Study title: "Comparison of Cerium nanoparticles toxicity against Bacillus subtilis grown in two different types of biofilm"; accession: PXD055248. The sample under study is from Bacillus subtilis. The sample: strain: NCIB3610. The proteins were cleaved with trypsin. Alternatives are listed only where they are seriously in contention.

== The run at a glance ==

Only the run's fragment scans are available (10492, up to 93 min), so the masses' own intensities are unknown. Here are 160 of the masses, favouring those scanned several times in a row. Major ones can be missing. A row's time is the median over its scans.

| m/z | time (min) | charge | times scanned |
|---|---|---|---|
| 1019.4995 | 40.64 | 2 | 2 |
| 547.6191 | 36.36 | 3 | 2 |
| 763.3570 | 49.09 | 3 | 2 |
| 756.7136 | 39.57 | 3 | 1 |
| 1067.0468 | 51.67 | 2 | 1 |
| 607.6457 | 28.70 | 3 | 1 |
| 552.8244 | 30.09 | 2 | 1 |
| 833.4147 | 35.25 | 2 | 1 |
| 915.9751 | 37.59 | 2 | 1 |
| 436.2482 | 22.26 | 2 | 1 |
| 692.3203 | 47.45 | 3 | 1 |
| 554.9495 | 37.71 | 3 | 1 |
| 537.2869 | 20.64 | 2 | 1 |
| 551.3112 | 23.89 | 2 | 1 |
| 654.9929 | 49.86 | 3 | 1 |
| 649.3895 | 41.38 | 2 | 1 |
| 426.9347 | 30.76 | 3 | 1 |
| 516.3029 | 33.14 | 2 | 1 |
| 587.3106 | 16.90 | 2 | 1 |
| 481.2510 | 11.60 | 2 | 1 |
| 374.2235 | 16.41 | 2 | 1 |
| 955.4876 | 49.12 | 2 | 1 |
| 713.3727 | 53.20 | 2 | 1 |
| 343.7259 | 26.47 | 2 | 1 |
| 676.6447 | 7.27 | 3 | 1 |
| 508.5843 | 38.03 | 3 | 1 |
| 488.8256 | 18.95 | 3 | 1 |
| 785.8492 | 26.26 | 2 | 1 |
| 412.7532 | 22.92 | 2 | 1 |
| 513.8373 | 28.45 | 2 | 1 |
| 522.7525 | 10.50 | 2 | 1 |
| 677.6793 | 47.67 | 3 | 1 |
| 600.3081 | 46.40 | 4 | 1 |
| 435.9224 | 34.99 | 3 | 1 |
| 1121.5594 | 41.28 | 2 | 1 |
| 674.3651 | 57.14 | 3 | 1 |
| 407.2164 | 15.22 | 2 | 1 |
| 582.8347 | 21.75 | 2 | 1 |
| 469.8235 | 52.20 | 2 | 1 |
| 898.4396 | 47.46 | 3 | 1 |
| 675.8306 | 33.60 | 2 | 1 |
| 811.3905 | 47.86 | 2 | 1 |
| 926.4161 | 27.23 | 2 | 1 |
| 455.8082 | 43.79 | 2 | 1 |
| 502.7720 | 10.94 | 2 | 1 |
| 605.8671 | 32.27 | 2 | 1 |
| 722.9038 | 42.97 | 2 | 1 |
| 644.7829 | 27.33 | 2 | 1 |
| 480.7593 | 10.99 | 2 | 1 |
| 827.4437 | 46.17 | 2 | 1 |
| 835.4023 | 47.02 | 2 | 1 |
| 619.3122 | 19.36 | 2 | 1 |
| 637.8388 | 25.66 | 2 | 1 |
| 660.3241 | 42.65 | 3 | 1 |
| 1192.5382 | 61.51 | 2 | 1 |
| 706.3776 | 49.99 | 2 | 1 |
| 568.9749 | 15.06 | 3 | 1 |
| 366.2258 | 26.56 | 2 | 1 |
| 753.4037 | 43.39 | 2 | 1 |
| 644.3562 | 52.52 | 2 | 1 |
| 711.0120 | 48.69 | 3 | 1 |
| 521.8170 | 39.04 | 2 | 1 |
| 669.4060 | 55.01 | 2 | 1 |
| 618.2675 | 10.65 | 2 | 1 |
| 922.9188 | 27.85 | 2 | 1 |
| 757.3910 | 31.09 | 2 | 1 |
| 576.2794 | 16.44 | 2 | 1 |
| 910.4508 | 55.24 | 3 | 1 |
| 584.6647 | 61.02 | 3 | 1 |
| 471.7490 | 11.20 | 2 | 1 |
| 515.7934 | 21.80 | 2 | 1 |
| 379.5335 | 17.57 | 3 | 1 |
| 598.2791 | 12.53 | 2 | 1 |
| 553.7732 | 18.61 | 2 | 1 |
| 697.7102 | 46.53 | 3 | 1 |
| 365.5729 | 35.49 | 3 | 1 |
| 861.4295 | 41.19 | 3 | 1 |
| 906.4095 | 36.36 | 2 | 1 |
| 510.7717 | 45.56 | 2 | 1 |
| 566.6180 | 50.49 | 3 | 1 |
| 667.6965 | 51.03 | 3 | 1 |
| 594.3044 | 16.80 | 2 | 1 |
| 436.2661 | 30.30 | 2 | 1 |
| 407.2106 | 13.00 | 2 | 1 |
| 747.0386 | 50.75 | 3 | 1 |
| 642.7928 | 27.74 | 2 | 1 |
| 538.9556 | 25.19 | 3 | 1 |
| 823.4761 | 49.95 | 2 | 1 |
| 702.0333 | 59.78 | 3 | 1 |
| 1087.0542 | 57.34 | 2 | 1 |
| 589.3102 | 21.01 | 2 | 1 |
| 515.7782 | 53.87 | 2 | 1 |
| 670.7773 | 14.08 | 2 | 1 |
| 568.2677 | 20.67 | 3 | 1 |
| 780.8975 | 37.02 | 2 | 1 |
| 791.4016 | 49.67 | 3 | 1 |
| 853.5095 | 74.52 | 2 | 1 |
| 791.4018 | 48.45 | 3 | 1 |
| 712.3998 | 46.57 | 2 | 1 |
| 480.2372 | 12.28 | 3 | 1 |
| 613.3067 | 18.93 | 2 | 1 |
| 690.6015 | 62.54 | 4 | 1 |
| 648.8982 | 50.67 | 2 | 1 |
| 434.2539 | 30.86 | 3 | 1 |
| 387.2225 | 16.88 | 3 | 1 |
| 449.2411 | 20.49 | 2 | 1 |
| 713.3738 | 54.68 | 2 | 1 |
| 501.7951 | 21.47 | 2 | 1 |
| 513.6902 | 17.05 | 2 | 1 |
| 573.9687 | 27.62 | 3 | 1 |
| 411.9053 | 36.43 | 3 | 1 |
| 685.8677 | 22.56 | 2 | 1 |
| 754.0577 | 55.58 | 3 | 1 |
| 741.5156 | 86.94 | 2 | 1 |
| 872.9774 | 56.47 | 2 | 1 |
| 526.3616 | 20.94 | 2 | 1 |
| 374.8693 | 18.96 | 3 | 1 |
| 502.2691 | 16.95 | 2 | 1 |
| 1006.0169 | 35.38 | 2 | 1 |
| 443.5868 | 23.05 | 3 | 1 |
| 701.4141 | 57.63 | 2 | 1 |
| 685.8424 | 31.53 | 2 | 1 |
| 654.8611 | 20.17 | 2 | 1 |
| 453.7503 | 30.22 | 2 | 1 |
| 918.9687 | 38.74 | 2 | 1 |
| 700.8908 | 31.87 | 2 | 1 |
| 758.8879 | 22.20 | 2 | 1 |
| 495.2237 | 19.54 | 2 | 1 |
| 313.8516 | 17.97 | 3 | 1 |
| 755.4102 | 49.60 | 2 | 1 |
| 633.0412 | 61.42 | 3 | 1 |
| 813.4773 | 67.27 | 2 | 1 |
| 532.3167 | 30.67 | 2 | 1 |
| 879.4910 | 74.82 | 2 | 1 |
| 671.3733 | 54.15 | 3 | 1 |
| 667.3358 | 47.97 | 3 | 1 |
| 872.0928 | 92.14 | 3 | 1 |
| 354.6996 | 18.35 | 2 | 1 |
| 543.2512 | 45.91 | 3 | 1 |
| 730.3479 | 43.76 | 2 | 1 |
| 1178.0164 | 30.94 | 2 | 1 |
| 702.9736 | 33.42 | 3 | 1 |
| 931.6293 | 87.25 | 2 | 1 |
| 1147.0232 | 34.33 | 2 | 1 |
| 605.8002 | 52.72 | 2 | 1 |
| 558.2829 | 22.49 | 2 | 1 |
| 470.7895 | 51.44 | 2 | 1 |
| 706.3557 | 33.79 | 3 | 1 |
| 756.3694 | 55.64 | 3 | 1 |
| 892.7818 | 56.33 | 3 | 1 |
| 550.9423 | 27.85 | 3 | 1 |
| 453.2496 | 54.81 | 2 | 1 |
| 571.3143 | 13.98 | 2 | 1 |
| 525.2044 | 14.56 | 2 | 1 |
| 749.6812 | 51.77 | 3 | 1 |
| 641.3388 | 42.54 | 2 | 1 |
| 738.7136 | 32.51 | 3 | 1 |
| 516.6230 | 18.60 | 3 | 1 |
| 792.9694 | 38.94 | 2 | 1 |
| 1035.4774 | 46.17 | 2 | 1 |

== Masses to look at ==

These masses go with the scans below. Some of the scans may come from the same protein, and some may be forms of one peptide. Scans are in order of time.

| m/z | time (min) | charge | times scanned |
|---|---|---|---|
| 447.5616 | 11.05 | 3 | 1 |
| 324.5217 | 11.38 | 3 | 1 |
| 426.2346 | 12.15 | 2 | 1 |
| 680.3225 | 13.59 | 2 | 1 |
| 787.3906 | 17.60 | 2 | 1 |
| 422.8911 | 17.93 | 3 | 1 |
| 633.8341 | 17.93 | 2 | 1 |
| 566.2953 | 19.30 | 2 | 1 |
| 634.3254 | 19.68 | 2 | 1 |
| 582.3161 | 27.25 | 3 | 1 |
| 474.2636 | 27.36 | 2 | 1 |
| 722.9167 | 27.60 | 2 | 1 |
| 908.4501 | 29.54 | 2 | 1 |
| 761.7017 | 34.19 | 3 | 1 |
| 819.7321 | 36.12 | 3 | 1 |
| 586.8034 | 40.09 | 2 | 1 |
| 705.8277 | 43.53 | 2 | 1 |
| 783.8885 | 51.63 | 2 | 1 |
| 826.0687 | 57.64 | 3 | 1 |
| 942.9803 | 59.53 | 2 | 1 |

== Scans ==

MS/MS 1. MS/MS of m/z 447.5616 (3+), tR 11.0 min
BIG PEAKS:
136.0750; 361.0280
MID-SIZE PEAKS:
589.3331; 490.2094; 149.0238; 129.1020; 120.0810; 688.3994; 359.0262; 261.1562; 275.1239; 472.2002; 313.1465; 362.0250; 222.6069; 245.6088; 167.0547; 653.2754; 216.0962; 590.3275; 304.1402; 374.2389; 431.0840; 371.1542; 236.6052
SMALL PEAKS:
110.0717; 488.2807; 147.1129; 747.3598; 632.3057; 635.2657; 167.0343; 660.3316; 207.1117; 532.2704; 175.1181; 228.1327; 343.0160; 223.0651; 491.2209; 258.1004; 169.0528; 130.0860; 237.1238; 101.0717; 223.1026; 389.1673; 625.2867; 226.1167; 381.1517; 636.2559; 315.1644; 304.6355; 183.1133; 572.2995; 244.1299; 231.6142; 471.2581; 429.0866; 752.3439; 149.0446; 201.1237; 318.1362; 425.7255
Proposed sequence: HHNTYVTNLNK (0.99)
From: Superoxide dismutase [Mn] (sodA, P54375)
What each peak is: 110.0717 imm(H); 129.1020 y1-H2O; 130.0860 y1-NH3; 136.0750 imm(Y); 147.1129 y1; 183.1133 internal-VT-H2O; 201.1237 internal-VT; 216.0962 internal-NT; 228.1327 internal-NL; 236.6052 b4-H2O++; 244.1299 y2-NH3; 245.6088 b4++; 261.1562 y2; 275.1239 b2; 315.1644 internal-VTN; 318.1362 b5-H2O++; 371.1542 b3-H2O; 374.2389 y3; 389.1673 b3; 471.2581 y4-NH3; 472.2002 b4-H2O; 488.2807 y4; 490.2094 b4; 572.2995 y5-NH3; 589.3331 y5; 625.2867 a5; 635.2657 b5-H2O; 636.2559 b5-NH3; 653.2754 b5; 688.3994 y6; 752.3439 b6

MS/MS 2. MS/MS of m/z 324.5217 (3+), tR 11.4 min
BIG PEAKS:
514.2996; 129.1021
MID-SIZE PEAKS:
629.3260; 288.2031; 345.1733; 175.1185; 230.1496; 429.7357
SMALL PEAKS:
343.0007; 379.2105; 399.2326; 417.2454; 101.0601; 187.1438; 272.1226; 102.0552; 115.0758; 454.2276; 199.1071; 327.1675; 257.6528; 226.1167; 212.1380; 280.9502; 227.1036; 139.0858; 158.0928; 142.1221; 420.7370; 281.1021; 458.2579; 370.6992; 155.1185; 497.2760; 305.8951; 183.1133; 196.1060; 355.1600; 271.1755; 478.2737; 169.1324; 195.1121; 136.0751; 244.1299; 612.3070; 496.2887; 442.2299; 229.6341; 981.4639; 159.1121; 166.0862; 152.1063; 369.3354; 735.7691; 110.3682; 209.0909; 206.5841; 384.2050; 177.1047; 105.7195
Proposed sequence: LTKDPELR (0.99)
From: Single-stranded DNA-binding protein A (ssbA, P37455)
What each peak is: 102.0552 imm(E); 158.0928 y1-NH3; 175.1185 y1; 187.1438 a2; 199.1071 internal-PE-CO; 209.0909 internal-PE-H2O; 212.1380 internal-TK-H2O; 227.1036 internal-PE; 229.6341 b4++; 230.1496 internal-TK; 244.1299 internal-KD; 257.6528 y4++; 271.1755 y2-NH3; 288.2031 y2; 370.6992 y6-NH3++; 379.2105 y6++; 399.2326 y3-H2O; 417.2454 y3; 420.7370 y7-H2O++; 429.7357 y7++; 442.2299 internal-TKDP; 458.2579 b4; 496.2887 y4-H2O; 497.2760 y4-NH3; 514.2996 y4; 612.3070 y5-NH3; 629.3260 y5

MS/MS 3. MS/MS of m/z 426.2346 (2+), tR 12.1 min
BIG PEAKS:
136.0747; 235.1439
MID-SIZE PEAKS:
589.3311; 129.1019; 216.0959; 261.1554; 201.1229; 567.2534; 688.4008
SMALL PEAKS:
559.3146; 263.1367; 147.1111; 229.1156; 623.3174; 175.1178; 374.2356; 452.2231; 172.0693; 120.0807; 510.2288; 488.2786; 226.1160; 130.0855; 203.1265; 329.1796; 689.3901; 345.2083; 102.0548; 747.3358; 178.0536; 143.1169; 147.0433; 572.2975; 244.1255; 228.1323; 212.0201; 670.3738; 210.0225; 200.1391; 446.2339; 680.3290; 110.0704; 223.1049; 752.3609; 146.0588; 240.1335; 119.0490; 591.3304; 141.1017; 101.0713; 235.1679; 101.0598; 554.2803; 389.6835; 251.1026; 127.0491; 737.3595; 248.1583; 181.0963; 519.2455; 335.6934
Relative to scan 1, this peptide measures about 489.21 Da lighter. Shared peaks include that scan's y1, y2, y3, y4, y5 and y6. Moved by the same mass: scan 1's b6 to 263.1367 (b2 here).
Proposed sequence: YVTNLNK (0.99)
From: Superoxide dismutase [Mn] (sodA, P54375)
What each peak is: 129.1019 y1-H2O; 130.0855 y1-NH3; 136.0747 imm(Y); 147.1111 y1; 200.1391 internal-NL-CO; 201.1229 internal-VT; 216.0959 internal-TN; 228.1323 internal-NL; 235.1439 a2; 244.1255 y2-NH3; 261.1554 y2; 263.1367 b2; 329.1796 internal-TNL; 335.6934 y6-H2O++; 374.2356 y3; 488.2786 y4; 572.2975 y5-NH3; 589.3311 y5; 670.3738 y6-H2O; 688.4008 y6

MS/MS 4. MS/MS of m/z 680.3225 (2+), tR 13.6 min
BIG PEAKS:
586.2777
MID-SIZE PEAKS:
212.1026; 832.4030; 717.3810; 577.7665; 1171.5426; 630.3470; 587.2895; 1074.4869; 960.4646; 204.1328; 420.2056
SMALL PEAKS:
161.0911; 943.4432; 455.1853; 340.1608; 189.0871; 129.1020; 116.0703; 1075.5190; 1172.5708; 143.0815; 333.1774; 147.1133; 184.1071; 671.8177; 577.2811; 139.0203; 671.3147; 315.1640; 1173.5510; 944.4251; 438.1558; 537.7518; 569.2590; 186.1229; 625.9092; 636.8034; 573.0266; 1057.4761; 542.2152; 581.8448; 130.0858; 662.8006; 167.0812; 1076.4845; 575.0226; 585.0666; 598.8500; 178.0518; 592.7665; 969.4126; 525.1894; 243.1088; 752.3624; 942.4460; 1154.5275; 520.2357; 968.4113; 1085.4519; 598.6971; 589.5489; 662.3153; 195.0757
Proposed sequence: STPNQDSPLSEGK (0.99)
From: Superoxide dismutase [Mn] (sodA, P54375)
What each peak is: 129.1020 y1-H2O; 130.0858 y1-NH3; 147.1133 y1; 161.0911 a2; 184.1071 internal-PN-CO; 186.1229 y2-H2O; 189.0871 b2; 204.1328 y2; 212.1026 internal-PN; 243.1088 internal-NQ; 315.1640 y3-H2O; 333.1774 y3; 340.1608 internal-PNQ; 420.2056 y4; 455.1853 internal-PNQD; 537.7518 y10++; 542.2152 internal-PNQDS; 577.2811 y11-H2O++; 577.7665 y11-NH3++; 586.2777 y11++; 630.3470 y6; 636.8034 y12++; 671.3147 p-H2O++; 671.8177 p-NH3++; 717.3810 y7; 832.4030 y8; 942.4460 y9-H2O; 943.4432 y9-NH3; 960.4646 y9; 1057.4761 y10-NH3; 1074.4869 y10; 1154.5275 y11-NH3; 1171.5426 y11

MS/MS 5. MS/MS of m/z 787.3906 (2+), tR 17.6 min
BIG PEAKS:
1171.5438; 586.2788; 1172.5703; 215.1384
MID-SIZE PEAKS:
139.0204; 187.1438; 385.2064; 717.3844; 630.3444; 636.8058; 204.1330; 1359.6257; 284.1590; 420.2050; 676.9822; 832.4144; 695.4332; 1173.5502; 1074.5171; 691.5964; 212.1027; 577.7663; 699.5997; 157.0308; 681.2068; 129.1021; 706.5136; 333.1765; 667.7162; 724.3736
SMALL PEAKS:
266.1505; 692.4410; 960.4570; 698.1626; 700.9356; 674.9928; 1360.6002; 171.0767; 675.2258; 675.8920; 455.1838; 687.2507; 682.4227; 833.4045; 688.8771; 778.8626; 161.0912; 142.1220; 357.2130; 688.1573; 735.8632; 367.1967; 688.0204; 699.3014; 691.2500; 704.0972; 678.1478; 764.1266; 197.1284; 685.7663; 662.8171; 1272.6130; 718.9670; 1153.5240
Against scan 4, this peptide measures about 214.14 Da heavier. The peaks in common include that scan's y4, y6, y7, y8, y9, y11, y11++ and y12++.
Proposed sequence: ITSTPNQDSPLSEGK (0.99)
From: Superoxide dismutase [Mn] (sodA, P54375)
What each peak is: 129.1021 y1-H2O; 187.1438 a2; 197.1284 b2-H2O; 204.1330 y2; 212.1027 internal-PN; 215.1384 b2; 284.1590 b3-H2O; 333.1765 y3; 385.2064 b4-H2O; 420.2050 y4; 455.1838 internal-PNQD; 577.7663 y11-NH3++; 586.2788 y11++; 630.3444 y6; 636.8058 y12++; 717.3844 y7; 724.3736 b7-H2O; 778.8626 p-NH3++; 832.4144 y8; 960.4570 y9; 1074.5171 y10; 1171.5438 y11; 1272.6130 y12; 1359.6257 y13

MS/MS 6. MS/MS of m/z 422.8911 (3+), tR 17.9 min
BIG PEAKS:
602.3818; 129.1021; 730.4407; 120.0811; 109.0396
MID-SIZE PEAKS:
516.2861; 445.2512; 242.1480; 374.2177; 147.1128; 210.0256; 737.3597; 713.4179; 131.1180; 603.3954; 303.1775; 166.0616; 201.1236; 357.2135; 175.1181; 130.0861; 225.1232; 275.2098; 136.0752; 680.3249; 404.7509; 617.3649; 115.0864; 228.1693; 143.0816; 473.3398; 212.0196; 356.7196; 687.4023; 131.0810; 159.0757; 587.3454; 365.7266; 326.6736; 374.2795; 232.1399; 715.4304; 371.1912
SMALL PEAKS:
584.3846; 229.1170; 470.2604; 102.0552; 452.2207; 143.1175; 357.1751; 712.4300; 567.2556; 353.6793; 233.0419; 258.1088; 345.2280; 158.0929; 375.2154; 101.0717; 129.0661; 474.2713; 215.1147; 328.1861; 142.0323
Proposed sequence: FKEQFAAAAAGR (0.99)
From: Superoxide dismutase [Mn] (sodA, P54375)
What each peak is: 101.0717 imm(Q); 102.0552 imm(E); 120.0811 imm(F); 158.0929 y1-NH3; 175.1181 y1; 215.1147 y2-NH3; 232.1399 y2; 303.1775 y3; 374.2177 y4; 445.2512 y5; 516.2861 y6

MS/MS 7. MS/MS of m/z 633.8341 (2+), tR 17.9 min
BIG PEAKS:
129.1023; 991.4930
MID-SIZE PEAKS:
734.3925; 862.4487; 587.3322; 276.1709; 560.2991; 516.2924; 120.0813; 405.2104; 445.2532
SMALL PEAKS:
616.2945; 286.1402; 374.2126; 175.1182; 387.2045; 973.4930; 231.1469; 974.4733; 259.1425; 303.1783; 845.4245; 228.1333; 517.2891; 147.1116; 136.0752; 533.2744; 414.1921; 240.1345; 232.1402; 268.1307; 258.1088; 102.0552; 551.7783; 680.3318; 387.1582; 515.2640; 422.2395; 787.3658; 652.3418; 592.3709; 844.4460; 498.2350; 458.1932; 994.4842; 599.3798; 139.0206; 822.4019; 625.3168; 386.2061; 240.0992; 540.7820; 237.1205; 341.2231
The same neutral mass as scan 6, in a different charge state and at about the same time. Shared peaks include scan 6's y1, y2, y3, y4, y5 and y6.
Proposed sequence: FKEQFAAAAAGR (0.99)
From: Superoxide dismutase [Mn] (sodA, P54375)
What each peak is: 102.0552 imm(E); 120.0813 imm(F); 175.1182 y1; 232.1402 y2; 240.0992 internal-EQ-H2O; 258.1088 internal-EQ; 259.1425 b2-NH3; 276.1709 b2; 303.1783 y3; 374.2126 y4; 387.2045 b3-H2O; 405.2104 b3; 445.2532 y5; 515.2640 b4-H2O; 516.2924 y6; 533.2744 b4; 551.7783 y11-NH3++; 560.2991 y11++; 587.3322 y7; 625.3168 p-NH3++; 652.3418 a5; 680.3318 b5; 734.3925 y8; 822.4019 b7; 845.4245 y9-NH3; 862.4487 y9; 973.4930 y10-H2O; 974.4733 y10-NH3; 991.4930 y10

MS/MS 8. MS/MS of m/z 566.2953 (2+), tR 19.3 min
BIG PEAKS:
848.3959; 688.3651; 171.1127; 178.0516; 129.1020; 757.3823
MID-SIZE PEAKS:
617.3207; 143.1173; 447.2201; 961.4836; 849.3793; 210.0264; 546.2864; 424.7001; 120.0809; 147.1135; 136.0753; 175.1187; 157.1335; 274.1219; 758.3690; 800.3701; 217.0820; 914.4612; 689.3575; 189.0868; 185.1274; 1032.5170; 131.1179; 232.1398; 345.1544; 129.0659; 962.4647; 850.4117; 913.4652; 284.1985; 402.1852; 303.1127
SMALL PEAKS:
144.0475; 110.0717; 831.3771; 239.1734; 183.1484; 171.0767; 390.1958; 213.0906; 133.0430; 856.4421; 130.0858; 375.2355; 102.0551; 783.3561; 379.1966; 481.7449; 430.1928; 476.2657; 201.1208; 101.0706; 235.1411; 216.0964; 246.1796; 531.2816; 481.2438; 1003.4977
Proposed sequence: VAIC[Carbamidomethyl]AAVGNEK (0.99)
From: Putative ribosomal N-acetyltransferase YdaF (ydaF, P96579)
What each peak is: 102.0551 imm(E); 129.1020 y1-H2O; 130.0858 y1-NH3; 133.0430 imm(C(cam)); 143.1173 a2; 147.1135 y1; 157.1335 internal-AI-CO; 171.1127 b2; 185.1274 internal-AI; 274.1219 internal-IC[Carbamidomethyl]; 284.1985 b3; 303.1127 internal-C[Carbamidomethyl]AA; 390.1958 y3; 424.7001 y8++; 430.1928 y4-NH3; 447.2201 y4; 481.2438 y9++; 481.7449 y9++ iso1; 546.2864 y5; 617.3207 y6; 688.3651 y7; 831.3771 y8-NH3; 848.3959 y8; 856.4421 b9; 961.4836 y9; 1032.5170 y10

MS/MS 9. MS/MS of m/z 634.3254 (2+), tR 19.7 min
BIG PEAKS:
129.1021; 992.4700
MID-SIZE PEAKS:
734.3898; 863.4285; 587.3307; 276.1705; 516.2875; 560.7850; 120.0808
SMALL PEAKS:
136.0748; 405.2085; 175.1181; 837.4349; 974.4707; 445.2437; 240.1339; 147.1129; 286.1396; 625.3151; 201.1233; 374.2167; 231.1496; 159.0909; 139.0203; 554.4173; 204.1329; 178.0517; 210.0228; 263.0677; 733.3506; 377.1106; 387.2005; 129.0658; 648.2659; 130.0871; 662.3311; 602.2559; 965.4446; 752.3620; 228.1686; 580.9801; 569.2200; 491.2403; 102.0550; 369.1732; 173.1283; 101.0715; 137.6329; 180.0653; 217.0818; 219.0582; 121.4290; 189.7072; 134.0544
Compared with scan 7, the neutral mass is about 0.98 Da heavier. Recurring here: that scan's b2, b3, y1, y4, y5, y6, y7 and y8. Shifted by that mass, divided by the ion's charge: that scan's y9 to 863.4285, y10 to 992.4700, y11++ to 560.7850.
Proposed sequence: FKEQ[Deamidated]FAAAAAGR (0.99)
From: Superoxide dismutase [Mn] (sodA, P54375)
What each peak is: 101.0715 internal-AG-CO; 102.0550 imm(E); 120.0808 imm(F); 129.0658 internal-AG; 175.1181 y1; 276.1705 b2; 374.2167 y4; 387.2005 b3-H2O; 405.2085 b3; 445.2437 y5; 516.2875 y6; 560.7850 y11++; 587.3307 y7; 625.3151 p-H2O++; 734.3898 y8; 752.3620 b6; 863.4285 y9; 974.4707 y10-H2O; 992.4700 y10

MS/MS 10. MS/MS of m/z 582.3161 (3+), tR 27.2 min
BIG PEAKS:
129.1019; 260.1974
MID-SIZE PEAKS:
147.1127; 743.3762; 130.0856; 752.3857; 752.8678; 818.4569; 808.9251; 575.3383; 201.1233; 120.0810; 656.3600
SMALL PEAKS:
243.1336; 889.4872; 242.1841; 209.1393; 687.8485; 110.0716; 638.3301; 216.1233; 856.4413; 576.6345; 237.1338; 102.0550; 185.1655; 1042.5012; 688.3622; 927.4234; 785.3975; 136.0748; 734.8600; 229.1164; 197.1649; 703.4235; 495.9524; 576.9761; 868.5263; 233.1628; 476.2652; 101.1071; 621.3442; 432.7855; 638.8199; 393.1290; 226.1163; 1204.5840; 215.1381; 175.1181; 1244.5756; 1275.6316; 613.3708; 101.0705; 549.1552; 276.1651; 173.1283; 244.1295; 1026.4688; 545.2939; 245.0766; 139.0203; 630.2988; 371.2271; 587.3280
Proposed sequence: KLEVADEAADKVTDLK (0.99)
From: Probable spore germination lipoprotein YhcN (yhcN, P54598)
What each peak is: 101.1071 a1; 102.0550 imm(E); 129.1019 y1-H2O; 130.0856 y1-NH3; 147.1127 y1; 173.1283 internal-VT-CO; 201.1233 internal-VT; 215.1381 internal-LE-CO; 229.1164 internal-EV; 242.1841 b2; 243.1336 internal-LE; 244.1295 internal-DK; 245.0766 internal-DE; 260.1974 y2; 371.2271 b3; 476.2652 y4; 545.2939 y10++; 575.3383 y5; 576.6345 p-NH3+++; 638.3301 y12++; 656.3600 b6; 687.8485 y13++; 703.4235 y6; 734.8600 b14-NH3++; 743.3762 b14++; 752.3857 y14++; 785.3975 b7; 808.9251 y15++; 818.4569 y7; 856.4413 b8; 889.4872 y8; 1042.5012 b10; 1204.5840 y11; 1275.6316 y12

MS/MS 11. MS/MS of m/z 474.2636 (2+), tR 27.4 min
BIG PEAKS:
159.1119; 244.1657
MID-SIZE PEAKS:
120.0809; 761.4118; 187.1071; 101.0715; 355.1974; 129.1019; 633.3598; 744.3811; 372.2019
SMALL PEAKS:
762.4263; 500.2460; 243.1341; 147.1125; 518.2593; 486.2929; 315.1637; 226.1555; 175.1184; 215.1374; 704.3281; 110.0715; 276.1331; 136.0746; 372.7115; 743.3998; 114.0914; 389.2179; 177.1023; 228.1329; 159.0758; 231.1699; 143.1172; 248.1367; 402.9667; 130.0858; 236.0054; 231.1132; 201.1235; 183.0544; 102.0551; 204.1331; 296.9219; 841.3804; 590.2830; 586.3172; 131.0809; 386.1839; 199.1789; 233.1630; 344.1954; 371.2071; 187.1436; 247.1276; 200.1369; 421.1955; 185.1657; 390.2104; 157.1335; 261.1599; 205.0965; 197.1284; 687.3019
Proposed sequence: SVQFLEPK (0.98)
From: Single-stranded DNA-binding protein A (ssbA, P37455)
What each peak is: 101.0715 imm(Q); 102.0551 imm(E); 120.0809 imm(F); 129.1019 y1-H2O; 130.0858 y1-NH3; 147.1125 y1; 159.1119 a2; 187.1071 b2; 200.1369 internal-VQ-CO; 215.1374 internal-LE-CO; 226.1555 y2-H2O; 228.1329 internal-VQ; 233.1630 internal-FL-CO; 243.1341 internal-LE; 244.1657 y2; 248.1367 internal-QF-CO; 261.1599 internal-FL; 276.1331 internal-QF; 315.1637 b3; 355.1974 y3-H2O; 372.2019 y6-H2O++; 389.2179 internal-QFL; 486.2929 y4; 518.2593 internal-QFLE; 633.3598 y5; 743.3998 y6-H2O; 744.3811 y6-NH3; 761.4118 y6

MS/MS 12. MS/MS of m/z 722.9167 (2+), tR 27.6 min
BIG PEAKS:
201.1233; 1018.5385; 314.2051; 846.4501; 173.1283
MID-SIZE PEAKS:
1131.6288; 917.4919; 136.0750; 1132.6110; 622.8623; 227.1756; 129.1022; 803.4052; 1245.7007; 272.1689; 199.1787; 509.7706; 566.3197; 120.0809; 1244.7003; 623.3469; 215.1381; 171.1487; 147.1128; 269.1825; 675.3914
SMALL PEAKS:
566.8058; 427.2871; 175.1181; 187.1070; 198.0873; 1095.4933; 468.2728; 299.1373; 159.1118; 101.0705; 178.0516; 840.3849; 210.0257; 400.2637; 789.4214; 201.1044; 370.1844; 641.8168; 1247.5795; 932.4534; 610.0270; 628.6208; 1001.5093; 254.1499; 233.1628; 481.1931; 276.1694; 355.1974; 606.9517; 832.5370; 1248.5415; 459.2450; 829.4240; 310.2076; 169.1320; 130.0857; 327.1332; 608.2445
Proposed sequence: TVIITAGNGAFKPR (0.99)
From: Ferredoxin--NADP reductase 2 (yumC, O05268)
What each peak is: 120.0809 imm(F); 173.1283 a2; 175.1181 y1; 199.1787 internal-II-CO; 201.1233 b2; 215.1381 internal-IT; 227.1756 internal-II; 272.1689 y2; 276.1694 internal-FK; 314.2051 b3; 400.2637 y3; 427.2871 b4; 459.2450 y9++; 509.7706 y10++; 566.3197 y11++; 622.8623 y12++; 675.3914 y6; 789.4214 y7; 829.4240 y8-NH3; 846.4501 y8; 917.4919 y9; 1001.5093 y10-NH3; 1018.5385 y10; 1131.6288 y11; 1244.7003 y12; 1245.7007 y12 iso1

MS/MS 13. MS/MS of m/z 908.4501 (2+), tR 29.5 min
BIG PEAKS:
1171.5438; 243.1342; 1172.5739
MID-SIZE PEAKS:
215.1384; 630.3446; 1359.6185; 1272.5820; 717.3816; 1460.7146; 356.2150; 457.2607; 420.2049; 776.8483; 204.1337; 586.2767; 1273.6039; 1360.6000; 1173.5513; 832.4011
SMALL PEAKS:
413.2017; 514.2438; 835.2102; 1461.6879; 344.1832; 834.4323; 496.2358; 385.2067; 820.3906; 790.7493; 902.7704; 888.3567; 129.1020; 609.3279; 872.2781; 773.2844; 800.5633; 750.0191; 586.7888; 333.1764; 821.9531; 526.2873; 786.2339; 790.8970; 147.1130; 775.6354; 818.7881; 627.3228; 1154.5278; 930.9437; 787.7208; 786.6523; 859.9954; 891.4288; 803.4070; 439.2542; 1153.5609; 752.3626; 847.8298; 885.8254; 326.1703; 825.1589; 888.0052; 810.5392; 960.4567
Compared with scan 5, the neutral mass is about 242.12 Da heavier. The peaks in common include scan 5's y4, y6, y7, y8, y9, y11, y11++ and y13. Moved by the same mass: that scan's b2 to 457.2607 (b4 here).
Proposed sequence: LEITSTPNQDSPLSEGK (0.99)
From: Superoxide dismutase [Mn] (sodA, P54375)
What each peak is: 129.1020 y1-H2O; 147.1130 y1; 204.1337 y2; 215.1384 a2; 243.1342 b2; 333.1764 y3; 356.2150 b3; 385.2067 internal-SPLS; 413.2017 internal-DSPL; 420.2049 y4; 439.2542 b4-H2O; 457.2607 b4; 526.2873 b5-H2O; 586.2767 y11++; 627.3228 b6-H2O; 630.3446 y6; 717.3816 y7; 832.4011 y8; 960.4567 y9; 1153.5609 y11-H2O; 1154.5278 y11-NH3; 1171.5438 y11; 1272.5820 y12; 1359.6185 y13; 1460.7146 y14

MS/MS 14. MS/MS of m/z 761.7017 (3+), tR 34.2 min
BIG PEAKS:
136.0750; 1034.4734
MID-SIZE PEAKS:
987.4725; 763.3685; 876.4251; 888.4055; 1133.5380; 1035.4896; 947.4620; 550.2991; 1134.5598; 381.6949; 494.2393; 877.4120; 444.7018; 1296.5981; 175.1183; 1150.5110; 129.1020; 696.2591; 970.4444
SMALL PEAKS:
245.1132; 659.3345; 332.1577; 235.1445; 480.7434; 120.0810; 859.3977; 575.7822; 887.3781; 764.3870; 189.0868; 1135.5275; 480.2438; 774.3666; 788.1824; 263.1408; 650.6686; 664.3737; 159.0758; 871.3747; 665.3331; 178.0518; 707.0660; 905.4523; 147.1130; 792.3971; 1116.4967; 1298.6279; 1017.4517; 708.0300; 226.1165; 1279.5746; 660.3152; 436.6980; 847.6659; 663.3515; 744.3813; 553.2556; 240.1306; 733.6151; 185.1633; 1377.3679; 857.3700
Proposed sequence: STDKNIDNVYVSANPDFVER (0.99)
From: Probable spore germination lipoprotein YhcN (yhcN, P54598)
What each peak is: 120.0810 imm(F); 136.0750 imm(Y); 159.0758 internal-SA; 175.1183 y1; 189.0868 b2; 235.1445 internal-VY-CO; 263.1408 internal-VY; 381.6949 y6++; 444.7018 b8++; 494.2393 b9++; 550.2991 y4; 575.7822 b10++; 659.3345 b6; 660.3152 b12-NH3++; 665.3331 y5; 744.3813 y6-H2O; 774.3666 b7; 859.3977 y7-NH3; 871.3747 b8-NH3; 876.4251 y7; 888.4055 b8; 947.4620 y8; 970.4444 b9-NH3; 987.4725 b9; 1017.4517 y9-NH3; 1034.4734 y9; 1133.5380 y10; 1279.5746 y11-NH3; 1296.5981 y11

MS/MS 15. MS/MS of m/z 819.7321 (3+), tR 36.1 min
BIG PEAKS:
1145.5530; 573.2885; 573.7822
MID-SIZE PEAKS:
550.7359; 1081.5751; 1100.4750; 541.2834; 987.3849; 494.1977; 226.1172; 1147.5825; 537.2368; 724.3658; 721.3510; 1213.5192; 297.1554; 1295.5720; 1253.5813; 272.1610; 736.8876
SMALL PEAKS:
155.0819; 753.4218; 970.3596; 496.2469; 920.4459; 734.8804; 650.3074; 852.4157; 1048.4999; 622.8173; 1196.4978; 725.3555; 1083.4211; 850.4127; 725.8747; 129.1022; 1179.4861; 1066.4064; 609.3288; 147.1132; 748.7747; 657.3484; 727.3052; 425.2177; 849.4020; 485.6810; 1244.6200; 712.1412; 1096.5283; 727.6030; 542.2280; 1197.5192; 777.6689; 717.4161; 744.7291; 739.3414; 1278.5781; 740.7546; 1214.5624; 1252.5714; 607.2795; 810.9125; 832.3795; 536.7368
Proposed sequence: ANNNSGNSNNLLVPGAAQAIDQM[Oxidation]K (0.99)
From: Small, acid-soluble spore protein A (sspA, P04831)
What each peak is: 129.1022 y1-H2O; 147.1132 y1; 155.0819 internal-PG; 226.1172 internal-PGA; 297.1554 internal-PGAA; 425.2177 y7++; 496.2469 y9++; 537.2368 y4; 541.2834 y11-CH4SO++; 573.2885 y11++; 622.8173 y12++; 650.3074 y5; 721.3510 y6; 832.3795 y7-NH3; 849.4020 y7; 920.4459 y8; 970.3596 b10-NH3; 987.3849 b10; 1048.4999 y10; 1100.4750 b11; 1145.5530 y11; 1244.6200 y12; 1295.5720 b13-NH3

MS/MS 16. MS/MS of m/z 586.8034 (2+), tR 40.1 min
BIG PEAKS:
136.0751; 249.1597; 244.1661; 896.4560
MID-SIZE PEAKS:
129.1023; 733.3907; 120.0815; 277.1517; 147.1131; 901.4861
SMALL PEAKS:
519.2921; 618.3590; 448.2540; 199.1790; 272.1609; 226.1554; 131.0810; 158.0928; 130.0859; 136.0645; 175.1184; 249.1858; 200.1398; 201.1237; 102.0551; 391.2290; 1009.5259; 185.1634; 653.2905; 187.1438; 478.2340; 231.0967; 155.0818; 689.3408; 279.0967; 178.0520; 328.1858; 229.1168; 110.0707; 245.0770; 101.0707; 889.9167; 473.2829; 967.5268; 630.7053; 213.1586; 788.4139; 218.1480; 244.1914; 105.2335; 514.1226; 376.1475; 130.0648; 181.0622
Proposed sequence: YIYDVAGFPK (0.99)
From: Ferredoxin--NADP reductase 2 (yumC, O05268)
What each peak is: 120.0815 imm(F); 129.1023 y1-H2O; 130.0859 y1-NH3; 136.0751 imm(Y); 147.1131 y1; 226.1554 y2-H2O; 244.1661 y2; 249.1597 a2; 277.1517 b2; 279.0967 internal-YD; 391.2290 y3; 448.2540 y4; 519.2921 y5; 618.3590 y6; 733.3907 y7; 896.4560 y8; 1009.5259 y9

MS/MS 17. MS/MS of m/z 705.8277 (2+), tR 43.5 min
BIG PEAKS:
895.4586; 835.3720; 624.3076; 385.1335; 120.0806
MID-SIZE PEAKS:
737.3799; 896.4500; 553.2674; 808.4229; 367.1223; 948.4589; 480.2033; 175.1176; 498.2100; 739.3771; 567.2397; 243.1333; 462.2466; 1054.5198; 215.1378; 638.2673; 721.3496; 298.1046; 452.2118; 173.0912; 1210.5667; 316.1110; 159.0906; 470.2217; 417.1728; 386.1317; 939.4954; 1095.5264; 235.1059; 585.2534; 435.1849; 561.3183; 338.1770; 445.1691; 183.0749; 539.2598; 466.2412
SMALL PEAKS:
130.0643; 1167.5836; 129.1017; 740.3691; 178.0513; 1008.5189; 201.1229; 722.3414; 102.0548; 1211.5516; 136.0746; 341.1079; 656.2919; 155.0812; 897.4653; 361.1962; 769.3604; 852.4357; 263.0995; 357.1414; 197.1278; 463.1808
Proposed sequence: EADFINC[Carbamidomethyl]VTWR (0.99)
From: Single-stranded DNA-binding protein A (ssbA, P37455)
What each peak is: 102.0548 a1; 120.0806 imm(F); 159.0906 imm(W); 173.0912 a2; 175.1176 y1; 183.0749 b2-H2O; 298.1046 b3-H2O; 316.1110 b3; 361.1962 y2; 435.1849 a4; 445.1691 b4-H2O; 462.2466 y3; 463.1808 b4; 539.2598 y8-H2O++; 561.3183 y4; 721.3496 y5; 835.3720 y6; 948.4589 y7; 1095.5264 y8; 1210.5667 y9
Probable co-eluting peptide: QGDTLSAIASQYR [z=2] - 466.2412 y3; 553.2674 y4; 624.3076 y5; 808.4229 y7; 895.4586 y8

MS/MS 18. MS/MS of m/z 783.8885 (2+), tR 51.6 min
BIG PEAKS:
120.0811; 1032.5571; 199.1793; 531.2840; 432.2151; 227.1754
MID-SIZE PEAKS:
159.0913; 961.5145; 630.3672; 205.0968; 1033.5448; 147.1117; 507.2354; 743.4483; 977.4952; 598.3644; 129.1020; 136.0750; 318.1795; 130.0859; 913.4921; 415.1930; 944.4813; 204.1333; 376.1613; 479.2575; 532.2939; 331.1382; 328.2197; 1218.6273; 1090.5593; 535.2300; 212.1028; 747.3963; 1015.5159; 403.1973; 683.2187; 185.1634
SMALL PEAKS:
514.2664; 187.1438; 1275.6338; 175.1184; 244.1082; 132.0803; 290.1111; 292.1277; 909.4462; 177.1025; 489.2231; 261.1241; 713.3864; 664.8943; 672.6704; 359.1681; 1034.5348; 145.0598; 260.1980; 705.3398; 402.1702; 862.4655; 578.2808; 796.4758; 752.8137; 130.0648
Proposed sequence: FGSGWAW[Dioxidation]LVVNNGK (0.90)
From: Superoxide dismutase [Mn] (sodA, P54375)
What each peak is: 120.0811 imm(F); 129.1020 y1-H2O; 130.0859 y1-NH3; 145.0598 internal-GS; 147.1117 y1; 159.0913 imm(W); 177.1025 a2; 204.1333 y2; 205.0968 b2; 244.1082 internal-GW; 290.1111 internal-AW[Dioxidation]; 292.1277 b3; 318.1795 y3; 331.1382 b4-H2O; 403.1973 internal-AW[Dioxidation]L; 415.1930 y4-NH3; 432.2151 y4; 507.2354 a5; 514.2664 y5-NH3; 531.2840 y5; 535.2300 b5; 630.3672 y6; 743.4483 y7; 944.4813 y8-NH3; 961.5145 y8; 1015.5159 y9-NH3; 1032.5571 y9; 1218.6273 y10; 1275.6338 y11

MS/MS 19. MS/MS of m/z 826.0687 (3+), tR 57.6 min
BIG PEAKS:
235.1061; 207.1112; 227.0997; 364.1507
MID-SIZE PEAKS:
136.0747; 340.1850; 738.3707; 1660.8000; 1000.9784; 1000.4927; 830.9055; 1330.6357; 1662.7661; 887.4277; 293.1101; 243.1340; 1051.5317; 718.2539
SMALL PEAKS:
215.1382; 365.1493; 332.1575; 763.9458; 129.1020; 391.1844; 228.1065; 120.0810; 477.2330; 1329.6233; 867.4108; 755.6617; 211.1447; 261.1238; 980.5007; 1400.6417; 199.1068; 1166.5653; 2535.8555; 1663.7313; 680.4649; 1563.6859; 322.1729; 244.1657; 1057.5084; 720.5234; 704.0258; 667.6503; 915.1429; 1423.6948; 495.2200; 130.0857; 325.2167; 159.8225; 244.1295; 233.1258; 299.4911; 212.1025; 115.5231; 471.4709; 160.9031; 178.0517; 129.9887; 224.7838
Proposed sequence: AYELPELPYAYDALEPHIDKE (0.99)
From: Superoxide dismutase [Mn] (sodA, P54375)
What each peak is: 136.0747 imm(Y); 199.1068 internal-PE-CO; 207.1112 a2; 211.1447 internal-LP; 215.1382 internal-EL-CO; 227.0997 internal-PE; 233.1258 internal-PY-CO; 235.1061 b2; 243.1340 internal-EL; 244.1295 internal-DK; 261.1238 internal-PY; 293.1101 internal-YE; 322.1729 internal-ELP-H2O; 332.1575 internal-PYA; 340.1850 internal-ELP; 364.1507 b3; 391.1844 y3; 477.2330 b4; 495.2200 internal-PYAY; 738.3707 y6; 830.9055 y14++; 867.4108 y7; 887.4277 y15++; 980.5007 y8; 1000.4927 y17++; 1051.5317 y9; 1166.5653 y10; 1329.6233 y11; 1400.6417 y12; 1660.8000 y14

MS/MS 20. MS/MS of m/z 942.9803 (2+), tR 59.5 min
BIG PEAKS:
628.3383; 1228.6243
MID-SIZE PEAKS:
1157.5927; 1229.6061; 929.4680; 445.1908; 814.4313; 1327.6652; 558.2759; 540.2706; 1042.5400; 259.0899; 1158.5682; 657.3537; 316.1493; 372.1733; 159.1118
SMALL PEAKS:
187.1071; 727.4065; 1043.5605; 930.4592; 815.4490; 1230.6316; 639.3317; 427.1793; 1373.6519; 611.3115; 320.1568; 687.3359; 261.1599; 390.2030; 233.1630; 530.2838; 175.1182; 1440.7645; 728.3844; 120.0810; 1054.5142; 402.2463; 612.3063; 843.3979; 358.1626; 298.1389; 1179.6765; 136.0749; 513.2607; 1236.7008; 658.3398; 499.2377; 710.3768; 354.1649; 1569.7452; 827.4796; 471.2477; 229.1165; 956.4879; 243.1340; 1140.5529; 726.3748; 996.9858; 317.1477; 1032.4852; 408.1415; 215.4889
Proposed sequence: SVEELVADLDSVPENIR (0.99)
From: Superoxide dismutase [Mn] (sodA, P54375)
What each peak is: 159.1118 a2; 175.1182 y1; 187.1071 b2; 229.1165 internal-VE; 243.1340 internal-EL; 259.0899 internal-EE; 298.1389 b3-H2O; 316.1493 b3; 354.1649 internal-EEL-H2O; 358.1626 internal-VEE; 372.1733 internal-EEL; 402.2463 y3; 427.1793 b4-H2O; 445.1908 b4; 513.2607 y9-NH3++; 530.2838 a5; 540.2706 b5-H2O; 558.2759 b5; 611.3115 y5-NH3; 628.3383 y5; 639.3317 b6-H2O; 657.3537 b6; 710.3768 b7-H2O; 727.4065 y6; 728.3844 b7; 814.4313 y7; 843.3979 b8; 929.4680 y8; 956.4879 b9; 1042.5400 y9; 1140.5529 b11-H2O; 1157.5927 y10; 1158.5682 b11; 1228.6243 y11; 1327.6652 y12; 1440.7645 y13

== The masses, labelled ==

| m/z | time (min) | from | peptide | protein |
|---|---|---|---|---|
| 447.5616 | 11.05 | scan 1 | HHNTYVTNLNK | sodA |
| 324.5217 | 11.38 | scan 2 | LTKDPELR | ssbA |
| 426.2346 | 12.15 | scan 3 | YVTNLNK | sodA |
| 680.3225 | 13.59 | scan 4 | STPNQDSPLSEGK | sodA |
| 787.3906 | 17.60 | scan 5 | ITSTPNQDSPLSEGK | sodA |
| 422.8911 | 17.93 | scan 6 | FKEQFAAAAAGR | sodA |
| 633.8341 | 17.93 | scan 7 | FKEQFAAAAAGR | sodA |
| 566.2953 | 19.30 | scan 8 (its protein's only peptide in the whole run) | VAIC[Carbamidomethyl]AAVGNEK | ydaF (rests on one peptide) |
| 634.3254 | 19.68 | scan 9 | FKEQ[Deamidated]FAAAAAGR | sodA |
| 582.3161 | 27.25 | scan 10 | KLEVADEAADKVTDLK | yhcN |
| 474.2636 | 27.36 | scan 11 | SVQFLEPK | ssbA |
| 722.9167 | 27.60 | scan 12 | TVIITAGNGAFKPR | yumC |
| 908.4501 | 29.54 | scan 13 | LEITSTPNQDSPLSEGK | sodA |
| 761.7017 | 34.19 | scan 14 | STDKNIDNVYVSANPDFVER | yhcN |
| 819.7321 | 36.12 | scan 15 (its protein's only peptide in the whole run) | ANNNSGNSNNLLVPGAAQAIDQM[Oxidation]K | sspA (rests on one peptide) |
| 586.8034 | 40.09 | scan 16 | YIYDVAGFPK | yumC |
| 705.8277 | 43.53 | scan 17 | EADFINC[Carbamidomethyl]VTWR | ssbA |
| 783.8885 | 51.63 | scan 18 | FGSGWAW[Dioxidation]LVVNNGK | sodA |
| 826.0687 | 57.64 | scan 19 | AYELPELPYAYDALEPHIDKE | sodA |
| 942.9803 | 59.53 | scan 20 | SVEELVADLDSVPENIR | sodA |

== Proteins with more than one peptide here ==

- Scans 1, 3, 4, 5, 6, 7, 9, 13, 18, 19 and 20: 9 peptides of Superoxide dismutase [Mn] (sodA, P54375). These scans cover residues 2-22, 31-41, 53-69 and 115-157 of its 202 residues.
- Scans 2, 11 and 17: 3 peptides of Single-stranded DNA-binding protein A (ssbA, P37455). These scans cover residues 11-18, 45-55 and 99-106 of its 172 residues.
- Scans 10 and 14: 2 peptides of Probable spore germination lipoprotein YhcN (yhcN, P54598). These scans cover residues 80-95 and 137-156 of its 189 residues.
- Scans 12 and 16: 2 peptides of Ferredoxin--NADP reductase 2 (yumC, O05268). These scans cover residues 54-63 and 114-127 of its 332 residues.